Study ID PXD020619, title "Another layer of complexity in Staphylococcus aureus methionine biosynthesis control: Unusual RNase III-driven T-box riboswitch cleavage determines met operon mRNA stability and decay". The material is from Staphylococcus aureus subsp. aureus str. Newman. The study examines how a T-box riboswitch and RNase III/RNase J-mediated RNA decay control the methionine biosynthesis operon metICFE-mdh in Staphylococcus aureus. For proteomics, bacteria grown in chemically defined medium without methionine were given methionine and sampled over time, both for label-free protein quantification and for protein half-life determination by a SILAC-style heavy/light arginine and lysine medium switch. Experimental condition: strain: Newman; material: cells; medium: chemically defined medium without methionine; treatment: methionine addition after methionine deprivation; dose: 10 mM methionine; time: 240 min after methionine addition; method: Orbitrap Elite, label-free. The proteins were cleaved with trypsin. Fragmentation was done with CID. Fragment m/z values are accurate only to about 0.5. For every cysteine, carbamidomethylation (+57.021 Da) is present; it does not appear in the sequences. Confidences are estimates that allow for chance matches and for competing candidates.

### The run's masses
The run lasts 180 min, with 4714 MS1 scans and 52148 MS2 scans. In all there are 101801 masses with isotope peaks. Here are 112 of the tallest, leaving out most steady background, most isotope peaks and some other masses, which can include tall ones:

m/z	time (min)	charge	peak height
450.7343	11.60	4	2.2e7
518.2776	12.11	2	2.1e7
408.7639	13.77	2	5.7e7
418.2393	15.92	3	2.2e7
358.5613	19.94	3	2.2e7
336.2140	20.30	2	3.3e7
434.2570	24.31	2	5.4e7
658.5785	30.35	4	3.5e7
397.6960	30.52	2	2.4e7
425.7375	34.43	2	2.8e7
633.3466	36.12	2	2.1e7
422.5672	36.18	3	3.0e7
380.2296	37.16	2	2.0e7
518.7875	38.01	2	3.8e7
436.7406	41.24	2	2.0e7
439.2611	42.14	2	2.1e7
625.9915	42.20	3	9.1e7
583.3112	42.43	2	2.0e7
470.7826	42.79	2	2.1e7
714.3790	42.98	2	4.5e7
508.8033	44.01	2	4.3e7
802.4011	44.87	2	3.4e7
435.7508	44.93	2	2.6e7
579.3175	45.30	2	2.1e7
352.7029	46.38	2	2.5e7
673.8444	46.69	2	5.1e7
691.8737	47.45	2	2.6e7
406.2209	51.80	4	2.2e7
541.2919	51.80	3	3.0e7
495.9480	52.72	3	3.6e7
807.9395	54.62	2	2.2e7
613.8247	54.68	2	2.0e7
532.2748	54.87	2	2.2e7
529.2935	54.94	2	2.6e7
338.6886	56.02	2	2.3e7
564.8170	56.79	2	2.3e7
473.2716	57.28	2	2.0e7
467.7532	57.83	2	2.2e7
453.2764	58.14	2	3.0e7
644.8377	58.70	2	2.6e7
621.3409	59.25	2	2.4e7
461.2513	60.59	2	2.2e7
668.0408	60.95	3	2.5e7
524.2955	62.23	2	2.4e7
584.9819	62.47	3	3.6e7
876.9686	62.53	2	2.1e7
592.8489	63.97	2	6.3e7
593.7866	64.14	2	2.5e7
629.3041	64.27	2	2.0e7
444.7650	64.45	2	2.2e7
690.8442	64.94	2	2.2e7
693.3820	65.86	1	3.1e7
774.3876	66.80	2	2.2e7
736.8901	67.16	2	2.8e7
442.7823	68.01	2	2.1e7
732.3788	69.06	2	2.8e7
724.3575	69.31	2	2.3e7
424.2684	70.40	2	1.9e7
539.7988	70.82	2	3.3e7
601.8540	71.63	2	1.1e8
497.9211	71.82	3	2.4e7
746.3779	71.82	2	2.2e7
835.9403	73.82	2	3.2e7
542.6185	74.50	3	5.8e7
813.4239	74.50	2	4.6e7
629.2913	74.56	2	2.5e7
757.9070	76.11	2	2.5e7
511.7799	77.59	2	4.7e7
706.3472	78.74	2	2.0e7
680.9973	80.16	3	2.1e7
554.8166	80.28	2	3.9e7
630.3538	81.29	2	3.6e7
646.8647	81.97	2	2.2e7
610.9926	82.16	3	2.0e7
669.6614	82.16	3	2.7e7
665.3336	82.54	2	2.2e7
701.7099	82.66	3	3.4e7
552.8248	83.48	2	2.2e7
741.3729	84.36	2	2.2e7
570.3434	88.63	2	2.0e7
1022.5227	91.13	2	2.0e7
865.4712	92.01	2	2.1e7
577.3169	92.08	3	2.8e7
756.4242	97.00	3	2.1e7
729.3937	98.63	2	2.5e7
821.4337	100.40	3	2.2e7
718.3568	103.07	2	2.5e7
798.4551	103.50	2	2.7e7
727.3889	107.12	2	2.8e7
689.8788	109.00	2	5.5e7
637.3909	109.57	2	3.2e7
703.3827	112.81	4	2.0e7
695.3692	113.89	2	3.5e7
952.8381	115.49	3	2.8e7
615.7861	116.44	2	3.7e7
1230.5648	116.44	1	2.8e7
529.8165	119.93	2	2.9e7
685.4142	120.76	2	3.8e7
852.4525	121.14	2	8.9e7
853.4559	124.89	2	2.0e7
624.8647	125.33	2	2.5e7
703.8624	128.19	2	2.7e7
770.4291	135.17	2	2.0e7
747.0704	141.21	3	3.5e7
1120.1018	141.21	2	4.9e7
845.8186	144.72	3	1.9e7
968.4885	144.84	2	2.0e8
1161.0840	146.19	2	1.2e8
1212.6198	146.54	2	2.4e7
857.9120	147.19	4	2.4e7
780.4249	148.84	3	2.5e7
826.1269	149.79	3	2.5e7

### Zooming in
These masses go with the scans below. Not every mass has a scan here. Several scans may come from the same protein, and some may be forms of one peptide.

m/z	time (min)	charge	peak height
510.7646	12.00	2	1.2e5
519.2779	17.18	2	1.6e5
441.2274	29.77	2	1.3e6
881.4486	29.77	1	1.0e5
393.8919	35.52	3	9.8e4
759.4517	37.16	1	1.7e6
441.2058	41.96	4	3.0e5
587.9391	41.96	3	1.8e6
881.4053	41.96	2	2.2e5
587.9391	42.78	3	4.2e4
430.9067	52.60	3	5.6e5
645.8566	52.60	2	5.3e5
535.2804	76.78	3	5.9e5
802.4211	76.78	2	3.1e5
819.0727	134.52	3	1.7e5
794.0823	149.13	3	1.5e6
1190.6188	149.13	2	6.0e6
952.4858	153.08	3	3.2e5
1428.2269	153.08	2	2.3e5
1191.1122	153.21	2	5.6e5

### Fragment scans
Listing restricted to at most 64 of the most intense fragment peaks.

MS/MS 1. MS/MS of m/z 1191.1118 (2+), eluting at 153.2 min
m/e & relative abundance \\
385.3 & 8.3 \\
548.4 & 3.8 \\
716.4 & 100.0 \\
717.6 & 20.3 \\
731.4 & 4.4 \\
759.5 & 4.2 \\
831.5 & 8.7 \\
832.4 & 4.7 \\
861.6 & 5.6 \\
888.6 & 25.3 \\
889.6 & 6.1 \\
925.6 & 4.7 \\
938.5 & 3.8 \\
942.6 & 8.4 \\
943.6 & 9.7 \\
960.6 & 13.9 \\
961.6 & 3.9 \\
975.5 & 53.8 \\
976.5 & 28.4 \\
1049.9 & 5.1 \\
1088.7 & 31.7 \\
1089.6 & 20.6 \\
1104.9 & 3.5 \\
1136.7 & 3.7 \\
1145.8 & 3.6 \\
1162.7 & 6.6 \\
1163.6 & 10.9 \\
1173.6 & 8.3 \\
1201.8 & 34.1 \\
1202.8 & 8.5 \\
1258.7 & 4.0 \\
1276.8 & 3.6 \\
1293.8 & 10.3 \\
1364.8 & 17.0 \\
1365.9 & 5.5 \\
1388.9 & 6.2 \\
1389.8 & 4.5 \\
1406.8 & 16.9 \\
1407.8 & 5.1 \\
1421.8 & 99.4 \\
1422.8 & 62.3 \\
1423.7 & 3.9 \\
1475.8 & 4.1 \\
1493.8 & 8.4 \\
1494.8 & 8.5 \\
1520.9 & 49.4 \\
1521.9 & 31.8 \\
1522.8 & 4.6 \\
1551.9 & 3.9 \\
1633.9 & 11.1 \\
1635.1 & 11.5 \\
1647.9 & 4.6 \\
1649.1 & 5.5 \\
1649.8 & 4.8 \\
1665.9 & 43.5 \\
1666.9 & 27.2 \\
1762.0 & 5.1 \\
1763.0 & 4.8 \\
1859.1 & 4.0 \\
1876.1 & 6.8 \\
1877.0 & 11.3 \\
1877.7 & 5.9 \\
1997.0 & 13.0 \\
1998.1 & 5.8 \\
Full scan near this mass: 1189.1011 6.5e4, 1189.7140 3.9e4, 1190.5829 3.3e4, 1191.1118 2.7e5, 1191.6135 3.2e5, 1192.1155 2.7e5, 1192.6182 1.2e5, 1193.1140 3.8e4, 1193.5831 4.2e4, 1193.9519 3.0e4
Top hit: GYN[Deamidated]AVNQIVGYLLSGDPAYIPR
Probability correct: 70%
Could also be: GYNAVN[Deamidated]QIVGYLLSGDPAYIPR 15%; GYNAVNQ[Deamidated]IVGYLLSGDPAYIPR 5%
From: UPF0297 protein NWMN_1518 (NWMN_1518, A6QHF8)
Marked peaks (best match): 385.3 [y3]; 548.4 [y4]; 716.4 [y6]; 717.6 [y6 13C]; 731.4 [b7-NH3]; 831.5 [y7]; 832.4 [y7 13C]; 861.6 [b8]; 888.6 [y8]; 889.6 [y8 13C]; 942.6 [b9-H2O]; 943.6 [b9-NH3]; 960.6 [b9]; 961.6 [b9 13C]; 975.5 [y9]; 976.5 [y9 13C]; 1088.7 [y10]; 1089.6 [y10 13C]; 1163.6 [b11-NH3]; 1201.8 [y11]; 1202.8 [y11 13C]; 1276.8 [b12-NH3]; 1293.8 [b12]; 1364.8 [y12]; 1365.9 [y12 13C]; 1388.9 [b13-H2O]; 1406.8 [b13]; 1407.8 [b13 13C]; 1421.8 [y13]; 1422.8 [y13 13C]; 1475.8 [b14-H2O]; 1493.8 [b14]; 1494.8 [b14 13C]; 1520.9 [y14]; 1521.9 [y14 13C]; 1633.9 [y15]; 1635.1 [y15 13C]; 1647.9 [b16-H2O]; 1665.9 [b16]; 1666.9 [b16 13C]; 1762.0 [y16]; 1859.1 [y17-NH3]; 1876.1 [y17]; 1997.0 [b19]; 1998.1 [b19 13C]

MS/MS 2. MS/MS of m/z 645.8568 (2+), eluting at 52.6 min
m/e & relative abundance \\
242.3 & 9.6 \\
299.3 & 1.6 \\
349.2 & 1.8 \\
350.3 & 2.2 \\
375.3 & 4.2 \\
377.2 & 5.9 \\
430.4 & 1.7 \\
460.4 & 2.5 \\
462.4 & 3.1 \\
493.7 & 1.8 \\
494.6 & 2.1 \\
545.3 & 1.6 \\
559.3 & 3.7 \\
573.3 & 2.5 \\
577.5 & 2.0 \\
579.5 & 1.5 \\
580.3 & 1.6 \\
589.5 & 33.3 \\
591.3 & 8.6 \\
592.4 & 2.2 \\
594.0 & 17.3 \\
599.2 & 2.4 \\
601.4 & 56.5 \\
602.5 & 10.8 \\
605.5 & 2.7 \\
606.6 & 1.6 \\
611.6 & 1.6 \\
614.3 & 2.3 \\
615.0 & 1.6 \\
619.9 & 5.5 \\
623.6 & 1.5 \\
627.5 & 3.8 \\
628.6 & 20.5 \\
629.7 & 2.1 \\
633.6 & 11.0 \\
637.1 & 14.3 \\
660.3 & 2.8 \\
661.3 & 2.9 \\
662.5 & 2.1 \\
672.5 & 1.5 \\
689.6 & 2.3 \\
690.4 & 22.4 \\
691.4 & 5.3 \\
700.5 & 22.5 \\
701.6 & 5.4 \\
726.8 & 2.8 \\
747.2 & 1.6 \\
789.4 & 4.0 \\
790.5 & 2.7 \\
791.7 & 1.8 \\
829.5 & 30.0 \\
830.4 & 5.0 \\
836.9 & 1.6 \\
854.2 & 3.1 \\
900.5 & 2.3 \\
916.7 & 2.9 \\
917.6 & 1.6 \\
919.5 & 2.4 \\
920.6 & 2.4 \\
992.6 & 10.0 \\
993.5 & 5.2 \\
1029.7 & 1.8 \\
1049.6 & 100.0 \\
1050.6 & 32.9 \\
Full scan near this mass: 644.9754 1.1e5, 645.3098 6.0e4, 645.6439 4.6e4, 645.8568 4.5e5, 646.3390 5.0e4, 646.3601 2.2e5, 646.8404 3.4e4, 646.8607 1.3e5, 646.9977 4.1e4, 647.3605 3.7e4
Top hit: LKGYEVPELSR
Probability correct: 99%
From: DNA gyrase subunit A (gyrA, P20831)
Marked peaks: 242.3 [b2]; 299.3 [b3]; 375.3 [y3]; 462.4 [b4]; 589.5 [y10++]; 591.3 [b5]; 592.4 [b5 13C]; 601.4 [y5]; 602.5 [y5 13C]; 637.1 [precursor-H2O++]; 672.5 [b6-H2O]; 690.4 [b6]; 691.4 [b6 13C]; 700.5 [y6]; 701.6 [y6 13C]; 829.5 [y7]; 830.4 [y7 13C]; 916.7 [b8]; 917.6 [b8 13C]; 992.6 [y8]; 993.5 [y8 13C]; 1049.6 [y9]; 1050.6 [y9 13C]

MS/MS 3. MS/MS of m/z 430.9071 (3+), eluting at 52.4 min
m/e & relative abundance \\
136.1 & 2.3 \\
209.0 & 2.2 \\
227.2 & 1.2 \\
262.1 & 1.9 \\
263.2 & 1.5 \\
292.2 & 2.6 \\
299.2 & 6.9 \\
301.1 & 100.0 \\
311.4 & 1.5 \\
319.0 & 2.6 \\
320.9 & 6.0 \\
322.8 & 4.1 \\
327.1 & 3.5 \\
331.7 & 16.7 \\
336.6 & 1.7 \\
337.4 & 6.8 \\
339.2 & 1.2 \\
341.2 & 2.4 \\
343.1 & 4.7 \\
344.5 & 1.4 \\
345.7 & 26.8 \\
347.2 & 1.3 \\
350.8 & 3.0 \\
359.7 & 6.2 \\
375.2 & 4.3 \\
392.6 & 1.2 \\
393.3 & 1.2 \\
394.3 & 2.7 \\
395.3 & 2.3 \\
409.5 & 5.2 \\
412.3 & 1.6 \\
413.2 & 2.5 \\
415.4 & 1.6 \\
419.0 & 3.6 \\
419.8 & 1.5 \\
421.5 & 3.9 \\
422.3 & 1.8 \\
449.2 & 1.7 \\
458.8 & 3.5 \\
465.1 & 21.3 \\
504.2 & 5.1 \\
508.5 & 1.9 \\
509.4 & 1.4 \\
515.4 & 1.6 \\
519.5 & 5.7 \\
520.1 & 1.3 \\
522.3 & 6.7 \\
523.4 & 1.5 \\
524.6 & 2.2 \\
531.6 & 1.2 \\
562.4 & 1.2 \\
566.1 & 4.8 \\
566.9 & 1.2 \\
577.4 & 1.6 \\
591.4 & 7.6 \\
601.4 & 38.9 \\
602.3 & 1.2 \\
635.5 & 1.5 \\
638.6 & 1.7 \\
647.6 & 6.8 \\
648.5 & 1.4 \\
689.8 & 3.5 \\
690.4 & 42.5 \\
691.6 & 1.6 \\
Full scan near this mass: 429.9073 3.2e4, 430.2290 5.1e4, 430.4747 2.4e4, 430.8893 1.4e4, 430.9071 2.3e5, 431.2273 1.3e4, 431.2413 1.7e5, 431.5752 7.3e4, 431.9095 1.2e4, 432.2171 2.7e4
The same neutral mass as scan 2, at another charge and at about the same time. Shared peaks include scan 2's b3, b5, b6, y3 and y5.
Top hit: LKGYEVPELSR
Probability correct: 99%
From: DNA gyrase subunit A (gyrA, P20831)
Marked peaks: 136.1 [Y immonium]; 299.2 [b3]; 301.1 [y5++]; 345.7 [b6++]; 350.8 [y6++]; 375.2 [y3]; 394.3 [b7++]; 458.8 [b8++]; 504.2 [y4]; 591.4 [b5]; 601.4 [y5]; 602.3 [y5 13C]; 690.4 [b6]; 691.6 [b6 13C]

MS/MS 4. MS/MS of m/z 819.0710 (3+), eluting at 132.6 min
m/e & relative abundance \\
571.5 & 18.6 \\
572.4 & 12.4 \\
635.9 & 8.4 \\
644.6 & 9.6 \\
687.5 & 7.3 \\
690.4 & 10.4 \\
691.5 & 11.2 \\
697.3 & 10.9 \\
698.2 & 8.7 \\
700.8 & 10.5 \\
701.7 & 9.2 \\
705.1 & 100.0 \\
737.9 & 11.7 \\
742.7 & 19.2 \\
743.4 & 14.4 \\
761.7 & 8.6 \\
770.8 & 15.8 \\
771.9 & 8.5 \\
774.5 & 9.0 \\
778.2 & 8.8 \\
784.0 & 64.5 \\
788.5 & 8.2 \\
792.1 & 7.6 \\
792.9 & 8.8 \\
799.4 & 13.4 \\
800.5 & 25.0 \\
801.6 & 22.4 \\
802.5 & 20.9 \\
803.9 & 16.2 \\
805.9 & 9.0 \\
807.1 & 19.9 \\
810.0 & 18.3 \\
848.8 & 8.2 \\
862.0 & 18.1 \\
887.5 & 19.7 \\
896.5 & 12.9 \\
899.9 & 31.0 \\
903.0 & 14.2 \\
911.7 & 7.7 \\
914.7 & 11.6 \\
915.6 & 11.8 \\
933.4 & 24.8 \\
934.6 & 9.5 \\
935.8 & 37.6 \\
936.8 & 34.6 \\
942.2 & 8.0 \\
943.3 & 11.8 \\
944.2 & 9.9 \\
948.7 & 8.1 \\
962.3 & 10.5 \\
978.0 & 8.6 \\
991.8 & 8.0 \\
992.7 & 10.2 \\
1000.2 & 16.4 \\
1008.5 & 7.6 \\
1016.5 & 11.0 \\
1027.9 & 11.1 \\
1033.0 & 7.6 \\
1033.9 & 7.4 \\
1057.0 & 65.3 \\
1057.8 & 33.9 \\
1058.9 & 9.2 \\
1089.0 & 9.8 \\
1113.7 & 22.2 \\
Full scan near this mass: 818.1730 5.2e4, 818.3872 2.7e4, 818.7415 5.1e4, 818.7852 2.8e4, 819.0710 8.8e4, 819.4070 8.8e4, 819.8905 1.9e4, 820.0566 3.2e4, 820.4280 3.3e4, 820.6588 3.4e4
Top hit: no peptide assigned

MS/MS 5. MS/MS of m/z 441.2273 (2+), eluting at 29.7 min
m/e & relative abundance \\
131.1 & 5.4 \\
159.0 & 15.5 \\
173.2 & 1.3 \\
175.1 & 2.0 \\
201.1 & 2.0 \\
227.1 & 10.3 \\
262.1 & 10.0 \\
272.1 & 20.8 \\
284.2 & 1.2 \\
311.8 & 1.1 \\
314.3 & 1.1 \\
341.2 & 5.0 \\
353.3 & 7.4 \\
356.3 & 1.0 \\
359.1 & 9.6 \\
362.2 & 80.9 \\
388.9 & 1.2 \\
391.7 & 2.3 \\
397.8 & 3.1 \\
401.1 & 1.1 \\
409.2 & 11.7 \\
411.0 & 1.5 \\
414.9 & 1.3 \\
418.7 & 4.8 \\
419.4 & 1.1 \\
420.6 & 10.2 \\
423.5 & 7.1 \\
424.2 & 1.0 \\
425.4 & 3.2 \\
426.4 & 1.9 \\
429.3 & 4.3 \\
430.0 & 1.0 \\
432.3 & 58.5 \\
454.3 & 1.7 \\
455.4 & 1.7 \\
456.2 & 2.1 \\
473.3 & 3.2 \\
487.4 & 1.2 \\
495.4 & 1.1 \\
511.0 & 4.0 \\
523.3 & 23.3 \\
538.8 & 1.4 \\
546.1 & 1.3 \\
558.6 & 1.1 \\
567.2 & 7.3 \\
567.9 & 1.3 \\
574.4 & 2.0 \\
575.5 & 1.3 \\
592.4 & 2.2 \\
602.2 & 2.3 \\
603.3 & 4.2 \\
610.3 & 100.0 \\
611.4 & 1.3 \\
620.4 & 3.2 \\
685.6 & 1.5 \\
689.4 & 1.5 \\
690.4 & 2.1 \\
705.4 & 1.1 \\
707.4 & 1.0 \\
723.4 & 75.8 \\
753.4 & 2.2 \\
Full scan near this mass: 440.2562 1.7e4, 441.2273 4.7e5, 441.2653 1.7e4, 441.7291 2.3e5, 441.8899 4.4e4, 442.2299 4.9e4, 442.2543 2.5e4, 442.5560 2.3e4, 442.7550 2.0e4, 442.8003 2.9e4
Top hit: SALSNFSR
Probability correct: 99%
From: DNA gyrase subunit A (gyrA, P20831)
Marked peaks: 131.1 [a2]; 159.0 [b2]; 262.1 [y2]; 272.1 [b3]; 341.2 [b4-H2O]; 359.1 [b4]; 362.2 [y6++]; 397.8 [y7++]; 409.2 [y3]; 432.3 [precursor-H2O++]; 456.2 [b5-NH3]; 473.3 [b5]; 523.3 [y4]; 603.3 [b6-NH3]; 610.3 [y5]; 611.4 [y5 13C]; 620.4 [b6]; 690.4 [b7-NH3]; 723.4 [y6]

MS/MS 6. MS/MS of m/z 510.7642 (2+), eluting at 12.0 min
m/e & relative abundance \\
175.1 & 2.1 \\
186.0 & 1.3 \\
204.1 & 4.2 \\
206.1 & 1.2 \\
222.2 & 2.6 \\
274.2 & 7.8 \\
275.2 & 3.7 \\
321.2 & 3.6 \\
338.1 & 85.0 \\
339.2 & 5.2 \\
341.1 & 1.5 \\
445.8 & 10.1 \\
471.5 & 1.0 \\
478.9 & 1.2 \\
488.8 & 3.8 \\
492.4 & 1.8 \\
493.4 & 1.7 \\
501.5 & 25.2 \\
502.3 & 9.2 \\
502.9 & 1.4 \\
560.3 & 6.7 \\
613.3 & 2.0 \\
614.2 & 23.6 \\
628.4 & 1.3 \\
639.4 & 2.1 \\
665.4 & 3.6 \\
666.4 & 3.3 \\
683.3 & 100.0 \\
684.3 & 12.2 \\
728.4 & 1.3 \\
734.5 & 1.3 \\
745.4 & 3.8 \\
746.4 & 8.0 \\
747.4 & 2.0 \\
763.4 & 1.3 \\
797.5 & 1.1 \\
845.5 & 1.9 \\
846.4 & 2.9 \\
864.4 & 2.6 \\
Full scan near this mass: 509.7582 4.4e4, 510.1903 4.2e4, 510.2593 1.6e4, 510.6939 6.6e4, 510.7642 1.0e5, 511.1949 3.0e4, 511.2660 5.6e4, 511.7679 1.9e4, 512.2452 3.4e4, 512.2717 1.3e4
Top hit: RTPVNDYR
Probability correct: 99%
From: DNA gyrase subunit A (gyrA, P20831)
Marked peaks: 175.1 [y1]; 321.2 [y2-NH3]; 338.1 [y2]; 501.5 [precursor-H2O++]; 665.4 [b6-H2O]; 683.3 [b6]; 684.3 [b6 13C]; 745.4 [y6-H2O]; 746.4 [y6-NH3]; 747.4 [y6-NH3 13C]; 864.4 [y7]

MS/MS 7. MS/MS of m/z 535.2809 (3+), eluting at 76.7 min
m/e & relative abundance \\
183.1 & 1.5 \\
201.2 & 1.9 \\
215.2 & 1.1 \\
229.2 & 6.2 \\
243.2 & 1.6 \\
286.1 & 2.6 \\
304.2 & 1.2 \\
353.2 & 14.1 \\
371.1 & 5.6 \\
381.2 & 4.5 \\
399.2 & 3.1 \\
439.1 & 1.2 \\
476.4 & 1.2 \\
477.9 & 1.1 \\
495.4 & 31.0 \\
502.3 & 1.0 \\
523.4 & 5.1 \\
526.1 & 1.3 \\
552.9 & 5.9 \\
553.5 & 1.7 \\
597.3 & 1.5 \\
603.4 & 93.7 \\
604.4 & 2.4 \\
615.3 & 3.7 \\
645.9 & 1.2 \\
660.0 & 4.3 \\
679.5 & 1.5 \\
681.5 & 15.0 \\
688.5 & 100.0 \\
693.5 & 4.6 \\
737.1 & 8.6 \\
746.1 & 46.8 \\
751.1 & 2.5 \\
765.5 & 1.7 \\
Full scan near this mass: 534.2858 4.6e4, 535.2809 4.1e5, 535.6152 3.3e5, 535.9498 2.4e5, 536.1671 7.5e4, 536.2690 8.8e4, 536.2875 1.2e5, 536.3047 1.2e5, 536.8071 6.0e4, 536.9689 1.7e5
Top hit: IDGITDLRDETSLR
Probability correct: 99%
From: DNA gyrase subunit A (gyrA, P20831)
Marked peaks: 229.2 [b2]; 286.1 [b3]; 371.1 [a4]; 381.2 [b4-H2O]; 399.2 [b4]; 495.4 [y8++]; 552.9 [y9++]; 603.4 [y10++]; 660.0 [y11++]; 688.5 [y12++]; 737.1 [y13-H2O++]; 746.1 [y13++]

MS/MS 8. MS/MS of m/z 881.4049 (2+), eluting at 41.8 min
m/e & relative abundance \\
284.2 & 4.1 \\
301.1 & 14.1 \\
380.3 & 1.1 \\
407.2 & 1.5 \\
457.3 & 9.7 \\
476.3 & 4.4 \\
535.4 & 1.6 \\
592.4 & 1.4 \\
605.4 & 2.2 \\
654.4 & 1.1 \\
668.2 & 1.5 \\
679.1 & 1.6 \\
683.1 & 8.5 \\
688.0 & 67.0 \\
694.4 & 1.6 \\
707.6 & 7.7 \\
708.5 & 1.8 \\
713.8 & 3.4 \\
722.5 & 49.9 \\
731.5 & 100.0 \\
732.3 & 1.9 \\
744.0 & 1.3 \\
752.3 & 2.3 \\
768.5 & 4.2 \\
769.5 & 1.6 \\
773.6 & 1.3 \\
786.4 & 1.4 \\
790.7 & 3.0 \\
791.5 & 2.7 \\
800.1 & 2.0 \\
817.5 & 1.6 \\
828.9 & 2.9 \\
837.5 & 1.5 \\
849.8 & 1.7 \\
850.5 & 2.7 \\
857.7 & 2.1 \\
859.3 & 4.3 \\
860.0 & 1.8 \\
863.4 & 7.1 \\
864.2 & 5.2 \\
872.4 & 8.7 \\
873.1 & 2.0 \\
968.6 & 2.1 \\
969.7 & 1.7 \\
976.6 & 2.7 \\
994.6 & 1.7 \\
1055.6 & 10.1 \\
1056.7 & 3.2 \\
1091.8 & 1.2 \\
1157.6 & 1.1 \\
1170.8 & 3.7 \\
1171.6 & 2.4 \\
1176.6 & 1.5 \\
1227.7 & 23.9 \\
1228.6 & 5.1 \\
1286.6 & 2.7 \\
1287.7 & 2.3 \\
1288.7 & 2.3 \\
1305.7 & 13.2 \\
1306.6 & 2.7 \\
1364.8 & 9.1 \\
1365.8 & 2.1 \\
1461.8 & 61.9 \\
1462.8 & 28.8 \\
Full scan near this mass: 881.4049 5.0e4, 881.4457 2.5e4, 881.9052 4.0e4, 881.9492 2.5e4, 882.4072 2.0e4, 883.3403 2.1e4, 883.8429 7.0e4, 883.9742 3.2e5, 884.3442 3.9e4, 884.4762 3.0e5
Top hit: YHPHGDSSIYEAMVR
Probability correct: 99%
From: DNA gyrase subunit A (gyrA, P20831)
Marked peaks: 284.2 [b2-NH3]; 301.1 [b2]; 476.3 [y4]; 605.4 [y5]; 683.1 [y12++]; 707.6 [b6]; 708.5 [b6 13C]; 722.5 [y13-H2O++]; 731.5 [y13++]; 768.5 [y6]; 769.5 [y6 13C]; 800.1 [y14++]; 872.4 [precursor-H2O++]; 968.6 [y8]; 969.7 [y8 13C]; 976.6 [b9-H2O]; 994.6 [b9]; 1055.6 [y9]; 1056.7 [y9 13C]; 1157.6 [b10]; 1170.8 [y10]; 1227.7 [y11]; 1228.6 [y11 13C]; 1286.6 [b11]; 1287.7 [b11 13C]; 1364.8 [y12]; 1365.8 [y12 13C]; 1461.8 [y13]; 1462.8 [y13 13C]

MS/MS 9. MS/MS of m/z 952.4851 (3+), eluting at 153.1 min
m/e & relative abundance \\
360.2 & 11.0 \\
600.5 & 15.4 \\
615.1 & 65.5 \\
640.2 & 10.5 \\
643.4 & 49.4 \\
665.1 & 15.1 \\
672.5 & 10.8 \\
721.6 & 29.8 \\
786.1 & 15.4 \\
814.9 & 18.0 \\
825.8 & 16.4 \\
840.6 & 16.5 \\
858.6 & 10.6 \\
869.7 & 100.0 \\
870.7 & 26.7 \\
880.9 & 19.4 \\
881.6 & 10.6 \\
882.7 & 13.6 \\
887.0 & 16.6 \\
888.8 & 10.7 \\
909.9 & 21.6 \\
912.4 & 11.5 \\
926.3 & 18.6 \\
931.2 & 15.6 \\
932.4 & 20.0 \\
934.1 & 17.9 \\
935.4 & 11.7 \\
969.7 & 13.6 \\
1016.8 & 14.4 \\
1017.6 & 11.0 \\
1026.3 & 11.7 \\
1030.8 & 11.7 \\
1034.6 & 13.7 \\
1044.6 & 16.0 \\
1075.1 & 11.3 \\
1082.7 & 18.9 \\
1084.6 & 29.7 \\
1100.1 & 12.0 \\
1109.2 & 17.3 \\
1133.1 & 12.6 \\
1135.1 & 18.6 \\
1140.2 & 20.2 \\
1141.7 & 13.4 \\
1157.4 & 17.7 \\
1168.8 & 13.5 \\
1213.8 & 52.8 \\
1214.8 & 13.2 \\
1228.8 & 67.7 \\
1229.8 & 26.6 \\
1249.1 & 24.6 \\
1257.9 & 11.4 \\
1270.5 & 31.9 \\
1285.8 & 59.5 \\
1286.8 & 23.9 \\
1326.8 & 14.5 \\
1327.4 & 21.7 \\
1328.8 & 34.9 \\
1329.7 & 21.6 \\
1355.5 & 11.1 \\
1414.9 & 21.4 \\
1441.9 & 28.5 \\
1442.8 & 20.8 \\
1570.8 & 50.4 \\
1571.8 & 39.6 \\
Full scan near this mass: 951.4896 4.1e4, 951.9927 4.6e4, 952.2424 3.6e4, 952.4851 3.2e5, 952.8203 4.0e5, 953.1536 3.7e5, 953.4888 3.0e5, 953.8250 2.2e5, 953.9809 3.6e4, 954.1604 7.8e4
Top hit: NPDISIAELMEDIEGPDFPTAGLILGK
Probability correct: 90%
From: DNA gyrase subunit A (gyrA, P20831)
Marked peaks: 600.5 [y6]; 615.1 [y12++]; 643.4 [y13++]; 721.6 [b13++]; 786.1 [b14++]; 814.9 [b15++]; 840.6 [b8]; 869.7 [y9]; 870.7 [y9 13C]; 1016.8 [y10]; 1084.6 [b10]; 1157.4 [b22++]; 1213.8 [b11 or b23++]; 1228.8 [y12]; 1229.8 [y12 13C]; 1270.5 [b24++]; 1285.8 [y13]; 1286.8 [y13 13C]; 1326.8 [b25++]; 1328.8 [b12]; 1329.7 [b12 13C]; 1355.5 [b26++]; 1414.9 [y14]; 1441.9 [b13]; 1442.8 [b13 13C]; 1570.8 [b14]; 1571.8 [b14 13C]

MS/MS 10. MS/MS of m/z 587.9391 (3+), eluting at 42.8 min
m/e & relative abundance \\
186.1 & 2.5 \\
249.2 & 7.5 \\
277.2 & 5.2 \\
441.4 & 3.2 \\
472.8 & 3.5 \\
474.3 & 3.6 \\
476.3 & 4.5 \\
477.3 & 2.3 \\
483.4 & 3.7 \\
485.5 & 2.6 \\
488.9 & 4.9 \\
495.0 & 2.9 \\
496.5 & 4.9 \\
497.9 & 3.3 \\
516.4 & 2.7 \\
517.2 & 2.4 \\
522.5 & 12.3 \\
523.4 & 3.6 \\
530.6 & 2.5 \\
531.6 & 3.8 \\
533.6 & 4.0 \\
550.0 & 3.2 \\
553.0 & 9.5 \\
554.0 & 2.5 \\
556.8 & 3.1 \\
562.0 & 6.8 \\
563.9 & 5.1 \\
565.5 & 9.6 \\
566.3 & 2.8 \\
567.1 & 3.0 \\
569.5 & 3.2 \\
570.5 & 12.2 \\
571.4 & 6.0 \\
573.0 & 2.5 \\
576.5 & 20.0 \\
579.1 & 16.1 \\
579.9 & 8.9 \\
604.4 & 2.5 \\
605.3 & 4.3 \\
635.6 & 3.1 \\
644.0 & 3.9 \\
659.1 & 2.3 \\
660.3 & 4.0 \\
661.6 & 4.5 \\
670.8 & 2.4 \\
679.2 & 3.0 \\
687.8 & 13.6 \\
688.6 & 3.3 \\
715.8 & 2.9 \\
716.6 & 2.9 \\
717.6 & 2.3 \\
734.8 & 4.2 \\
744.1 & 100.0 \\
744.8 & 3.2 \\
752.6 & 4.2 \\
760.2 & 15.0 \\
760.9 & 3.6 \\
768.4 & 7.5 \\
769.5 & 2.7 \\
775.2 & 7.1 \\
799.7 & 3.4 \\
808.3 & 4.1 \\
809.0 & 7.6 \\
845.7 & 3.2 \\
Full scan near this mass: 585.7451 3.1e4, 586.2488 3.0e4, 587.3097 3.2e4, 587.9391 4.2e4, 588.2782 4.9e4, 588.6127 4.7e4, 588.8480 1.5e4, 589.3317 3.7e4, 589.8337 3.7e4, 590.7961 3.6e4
Top hit: YHPHGDSSIYEAMVR
Probability correct: 99%
From: DNA gyrase subunit A (gyrA, P20831)
Marked peaks: 476.3 [y4]; 570.5 [b10-H2O++]; 579.1 [b10++]; 768.4 [y6]; 769.5 [y6 13C]

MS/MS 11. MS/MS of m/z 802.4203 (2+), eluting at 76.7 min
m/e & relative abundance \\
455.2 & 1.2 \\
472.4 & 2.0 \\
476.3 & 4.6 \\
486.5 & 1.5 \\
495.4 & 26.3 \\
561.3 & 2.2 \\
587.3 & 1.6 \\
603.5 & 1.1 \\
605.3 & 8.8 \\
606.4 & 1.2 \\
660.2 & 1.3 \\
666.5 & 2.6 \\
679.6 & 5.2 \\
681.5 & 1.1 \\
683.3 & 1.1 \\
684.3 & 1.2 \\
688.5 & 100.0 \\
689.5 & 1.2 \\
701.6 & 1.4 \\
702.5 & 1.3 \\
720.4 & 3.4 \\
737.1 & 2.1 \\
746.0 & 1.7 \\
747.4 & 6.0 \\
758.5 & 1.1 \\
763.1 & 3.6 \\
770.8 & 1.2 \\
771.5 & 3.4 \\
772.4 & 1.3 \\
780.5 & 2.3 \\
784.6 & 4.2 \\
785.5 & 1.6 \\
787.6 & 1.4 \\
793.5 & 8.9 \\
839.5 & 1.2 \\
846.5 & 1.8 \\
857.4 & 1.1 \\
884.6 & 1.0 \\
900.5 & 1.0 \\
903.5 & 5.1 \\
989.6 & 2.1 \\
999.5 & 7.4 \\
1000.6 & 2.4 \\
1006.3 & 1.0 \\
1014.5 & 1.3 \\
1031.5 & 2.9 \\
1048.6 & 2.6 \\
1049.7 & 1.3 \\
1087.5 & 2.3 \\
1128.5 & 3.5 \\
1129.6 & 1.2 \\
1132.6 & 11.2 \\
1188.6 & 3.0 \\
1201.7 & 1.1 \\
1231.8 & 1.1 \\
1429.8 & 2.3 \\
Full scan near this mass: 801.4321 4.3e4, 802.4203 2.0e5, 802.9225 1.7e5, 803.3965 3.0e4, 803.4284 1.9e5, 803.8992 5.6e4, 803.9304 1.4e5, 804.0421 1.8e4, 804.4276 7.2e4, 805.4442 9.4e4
Top hit: IDGITDLRDETSLR
Probability correct: 99%
From: DNA gyrase subunit A (gyrA, P20831)
Marked peaks: 472.4 [a5]; 476.3 [y4]; 495.4 [y8++]; 605.3 [y5]; 606.4 [y5 13C]; 688.5 [y12++]; 720.4 [y6]; 737.1 [y13-H2O++]; 793.5 [precursor-H2O++]; 989.6 [y8]; 999.5 [b9]; 1000.6 [b9 13C]; 1087.5 [y9-NH3]; 1128.5 [b10]; 1129.6 [b10 13C]; 1188.6 [y10-NH3]; 1429.8 [b13]

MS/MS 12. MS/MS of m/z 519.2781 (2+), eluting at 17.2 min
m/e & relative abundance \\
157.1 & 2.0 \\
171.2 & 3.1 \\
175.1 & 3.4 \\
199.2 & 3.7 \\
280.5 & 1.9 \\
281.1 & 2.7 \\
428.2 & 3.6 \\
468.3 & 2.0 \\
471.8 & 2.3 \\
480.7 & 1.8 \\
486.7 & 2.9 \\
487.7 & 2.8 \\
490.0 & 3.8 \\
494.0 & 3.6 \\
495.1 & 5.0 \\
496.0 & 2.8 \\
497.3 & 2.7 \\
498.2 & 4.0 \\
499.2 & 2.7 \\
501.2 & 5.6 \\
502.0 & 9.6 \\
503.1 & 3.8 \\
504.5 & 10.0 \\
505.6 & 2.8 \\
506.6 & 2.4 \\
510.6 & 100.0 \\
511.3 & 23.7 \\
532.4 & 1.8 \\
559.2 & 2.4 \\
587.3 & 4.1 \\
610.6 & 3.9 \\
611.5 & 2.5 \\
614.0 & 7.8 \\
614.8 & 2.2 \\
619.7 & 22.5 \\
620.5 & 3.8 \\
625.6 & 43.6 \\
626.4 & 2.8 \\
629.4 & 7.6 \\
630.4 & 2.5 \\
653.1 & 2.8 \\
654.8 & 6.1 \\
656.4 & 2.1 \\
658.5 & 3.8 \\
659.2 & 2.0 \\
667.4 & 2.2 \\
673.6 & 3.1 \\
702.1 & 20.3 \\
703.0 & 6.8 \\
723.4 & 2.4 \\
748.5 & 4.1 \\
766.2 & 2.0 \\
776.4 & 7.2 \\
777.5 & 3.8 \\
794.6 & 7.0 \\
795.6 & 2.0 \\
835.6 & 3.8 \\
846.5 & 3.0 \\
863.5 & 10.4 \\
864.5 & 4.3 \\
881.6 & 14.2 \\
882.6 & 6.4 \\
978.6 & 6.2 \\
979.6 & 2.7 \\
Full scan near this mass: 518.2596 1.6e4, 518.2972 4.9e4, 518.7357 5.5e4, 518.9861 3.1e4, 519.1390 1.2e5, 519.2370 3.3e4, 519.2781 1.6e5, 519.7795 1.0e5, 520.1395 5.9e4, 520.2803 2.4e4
Relative to scan 5, this peptide measures about 156.10 Da heavier. Shared peaks include that scan's y6. Shifted by that mass: that scan's b3 to 428.2 (b4 here), b5 to 629.4 (b6 here).
Top hit: RSALSNFSR
Probability correct: 99%
From: DNA gyrase subunit A (gyrA, P20831)
Marked peaks: 175.1 [y1]; 428.2 [b4]; 510.6 [precursor-H2O++]; 629.4 [b6]; 630.4 [b6 13C]; 723.4 [y6]; 794.6 [y7]; 795.6 [y7 13C]; 846.5 [b8-NH3]; 863.5 [b8]; 881.6 [y8]; 882.6 [y8 13C]

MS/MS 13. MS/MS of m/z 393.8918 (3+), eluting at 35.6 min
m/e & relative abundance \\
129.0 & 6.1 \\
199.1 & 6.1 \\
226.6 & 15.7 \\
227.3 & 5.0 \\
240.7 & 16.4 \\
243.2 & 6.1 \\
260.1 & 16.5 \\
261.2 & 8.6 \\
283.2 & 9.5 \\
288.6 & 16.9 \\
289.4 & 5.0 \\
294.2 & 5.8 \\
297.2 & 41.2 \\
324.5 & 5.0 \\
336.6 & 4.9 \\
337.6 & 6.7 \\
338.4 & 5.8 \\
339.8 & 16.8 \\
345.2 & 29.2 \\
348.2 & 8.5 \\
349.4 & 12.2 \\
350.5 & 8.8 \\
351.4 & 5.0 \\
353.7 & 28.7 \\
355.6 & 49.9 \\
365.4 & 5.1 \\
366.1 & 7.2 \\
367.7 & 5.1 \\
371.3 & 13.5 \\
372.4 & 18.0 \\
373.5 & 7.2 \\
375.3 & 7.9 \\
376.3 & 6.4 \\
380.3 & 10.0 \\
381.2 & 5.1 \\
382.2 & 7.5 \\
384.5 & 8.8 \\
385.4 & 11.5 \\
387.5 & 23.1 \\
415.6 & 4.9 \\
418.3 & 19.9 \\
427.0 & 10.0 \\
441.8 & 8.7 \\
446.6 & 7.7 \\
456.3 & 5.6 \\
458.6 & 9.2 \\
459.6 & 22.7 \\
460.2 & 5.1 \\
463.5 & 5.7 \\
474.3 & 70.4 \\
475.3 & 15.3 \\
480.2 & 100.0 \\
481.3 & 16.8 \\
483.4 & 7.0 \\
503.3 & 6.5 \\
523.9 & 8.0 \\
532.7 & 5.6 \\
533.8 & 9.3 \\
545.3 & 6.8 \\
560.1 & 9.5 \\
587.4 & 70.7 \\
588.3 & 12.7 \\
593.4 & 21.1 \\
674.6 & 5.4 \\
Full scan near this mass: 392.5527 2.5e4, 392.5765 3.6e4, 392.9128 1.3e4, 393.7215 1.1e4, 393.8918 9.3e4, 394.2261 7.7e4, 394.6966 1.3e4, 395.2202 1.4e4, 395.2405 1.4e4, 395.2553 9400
Top hit: DRAHILEGLR
Probability correct: 99%
From: DNA gyrase subunit A (gyrA, P20831)
Marked peaks: 240.7 [b4++]; 294.2 [y5++]; 297.2 [b5++]; 345.2 [y3]; 353.7 [b6++]; 355.6 [y9+++]; 418.3 [b7++]; 456.3 [y4-H2O]; 474.3 [y4]; 475.3 [y4 13C]; 480.2 [b4]; 481.3 [b4 13C]; 503.3 [b9++]; 587.4 [y5]; 588.3 [y5 13C]; 593.4 [b5]

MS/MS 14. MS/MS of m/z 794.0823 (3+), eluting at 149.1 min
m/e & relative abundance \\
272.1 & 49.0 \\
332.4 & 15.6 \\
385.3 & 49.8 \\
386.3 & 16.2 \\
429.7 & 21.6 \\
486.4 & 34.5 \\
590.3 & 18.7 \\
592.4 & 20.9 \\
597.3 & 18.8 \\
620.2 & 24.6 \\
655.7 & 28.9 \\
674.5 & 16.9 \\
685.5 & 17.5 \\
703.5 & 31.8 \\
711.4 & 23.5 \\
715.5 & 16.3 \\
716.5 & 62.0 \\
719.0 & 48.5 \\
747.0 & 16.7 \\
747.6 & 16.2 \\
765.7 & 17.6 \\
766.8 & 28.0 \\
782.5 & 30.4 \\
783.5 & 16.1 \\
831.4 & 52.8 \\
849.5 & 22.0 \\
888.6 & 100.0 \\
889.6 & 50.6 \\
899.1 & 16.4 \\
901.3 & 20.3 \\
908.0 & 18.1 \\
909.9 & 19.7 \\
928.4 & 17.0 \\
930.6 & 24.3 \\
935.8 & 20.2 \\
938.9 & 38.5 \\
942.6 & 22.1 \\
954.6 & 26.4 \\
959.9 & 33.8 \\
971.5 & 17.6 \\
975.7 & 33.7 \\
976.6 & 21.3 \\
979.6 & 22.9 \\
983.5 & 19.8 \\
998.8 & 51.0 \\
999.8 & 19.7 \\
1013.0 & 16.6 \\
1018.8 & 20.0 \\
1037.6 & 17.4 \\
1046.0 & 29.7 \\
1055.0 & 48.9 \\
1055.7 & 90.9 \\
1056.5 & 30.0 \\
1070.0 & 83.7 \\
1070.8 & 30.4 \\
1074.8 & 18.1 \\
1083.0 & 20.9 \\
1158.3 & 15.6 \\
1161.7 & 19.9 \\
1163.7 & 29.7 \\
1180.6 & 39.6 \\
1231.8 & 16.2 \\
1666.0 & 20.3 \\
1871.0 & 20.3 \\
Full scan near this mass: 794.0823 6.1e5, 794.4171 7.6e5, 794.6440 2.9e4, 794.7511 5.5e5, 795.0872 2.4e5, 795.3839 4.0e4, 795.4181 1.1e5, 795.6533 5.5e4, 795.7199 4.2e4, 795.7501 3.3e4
Top hit: GYNAVNQIVGYLLSGDPAYIPR
Probability correct: 90%
From: UPF0297 protein NWMN_1518 (NWMN_1518, A6QHF8)
Marked peaks: 272.1 [y2]; 385.3 [y3]; 386.3 [y3 13C]; 590.3 [b11++]; 592.4 [y11-H2O++]; 703.5 [b13++]; 711.4 [y13++]; 716.5 [y6]; 747.0 [b14++]; 766.8 [b15-H2O++]; 831.4 [y7]; 888.6 [y8]; 889.6 [y8 13C]; 908.0 [b18-H2O++]; 938.9 [y17++]; 942.6 [b9-NH3]; 975.7 [y9]; 976.6 [y9 13C]; 998.8 [b19++]; 1046.0 [b20-H2O++]; 1055.0 [b20++]; 1161.7 [b11-H2O]

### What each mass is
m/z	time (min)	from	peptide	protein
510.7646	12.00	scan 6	RTPVNDYR	gyrA
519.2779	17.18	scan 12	RSALSNFSR	gyrA
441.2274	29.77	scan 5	SALSNFSR	gyrA
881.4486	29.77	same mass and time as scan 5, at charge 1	SALSNFSR	gyrA
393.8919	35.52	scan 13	DRAHILEGLR	gyrA
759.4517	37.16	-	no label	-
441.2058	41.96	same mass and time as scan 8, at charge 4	YHPHGDSSIYEAMVR	gyrA
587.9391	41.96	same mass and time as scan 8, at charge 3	YHPHGDSSIYEAMVR	gyrA
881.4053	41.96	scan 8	YHPHGDSSIYEAMVR	gyrA
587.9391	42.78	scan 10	YHPHGDSSIYEAMVR	gyrA
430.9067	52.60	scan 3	LKGYEVPELSR	gyrA
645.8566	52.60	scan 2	LKGYEVPELSR	gyrA
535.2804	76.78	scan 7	IDGITDLRDETSLR	gyrA
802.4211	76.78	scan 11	IDGITDLRDETSLR	gyrA
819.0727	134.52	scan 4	no label	-
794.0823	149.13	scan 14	GYNAVNQIVGYLLSGDPAYIPR	NWMN_1518
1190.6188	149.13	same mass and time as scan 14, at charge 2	GYNAVNQIVGYLLSGDPAYIPR	NWMN_1518
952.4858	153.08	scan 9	NPDISIAELMEDIEGPDFPTAGLILGK	gyrA
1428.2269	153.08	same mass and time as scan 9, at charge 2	NPDISIAELMEDIEGPDFPTAGLILGK	gyrA
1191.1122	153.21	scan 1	GYN[Deamidated]AVNQIVGYLLSGDPAYIPR (site uncertain)	NWMN_1518

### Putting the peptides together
- Scans 2, 3, 5, 6, 7, 8, 9, 10, 11, 12 and 13: 8 peptides of DNA gyrase subunit A (gyrA, P20831). These scans cover residues 78-92, 201-227, 286-299, 376-385, 570-580, 626-634 and 726-733 of its 889 residues.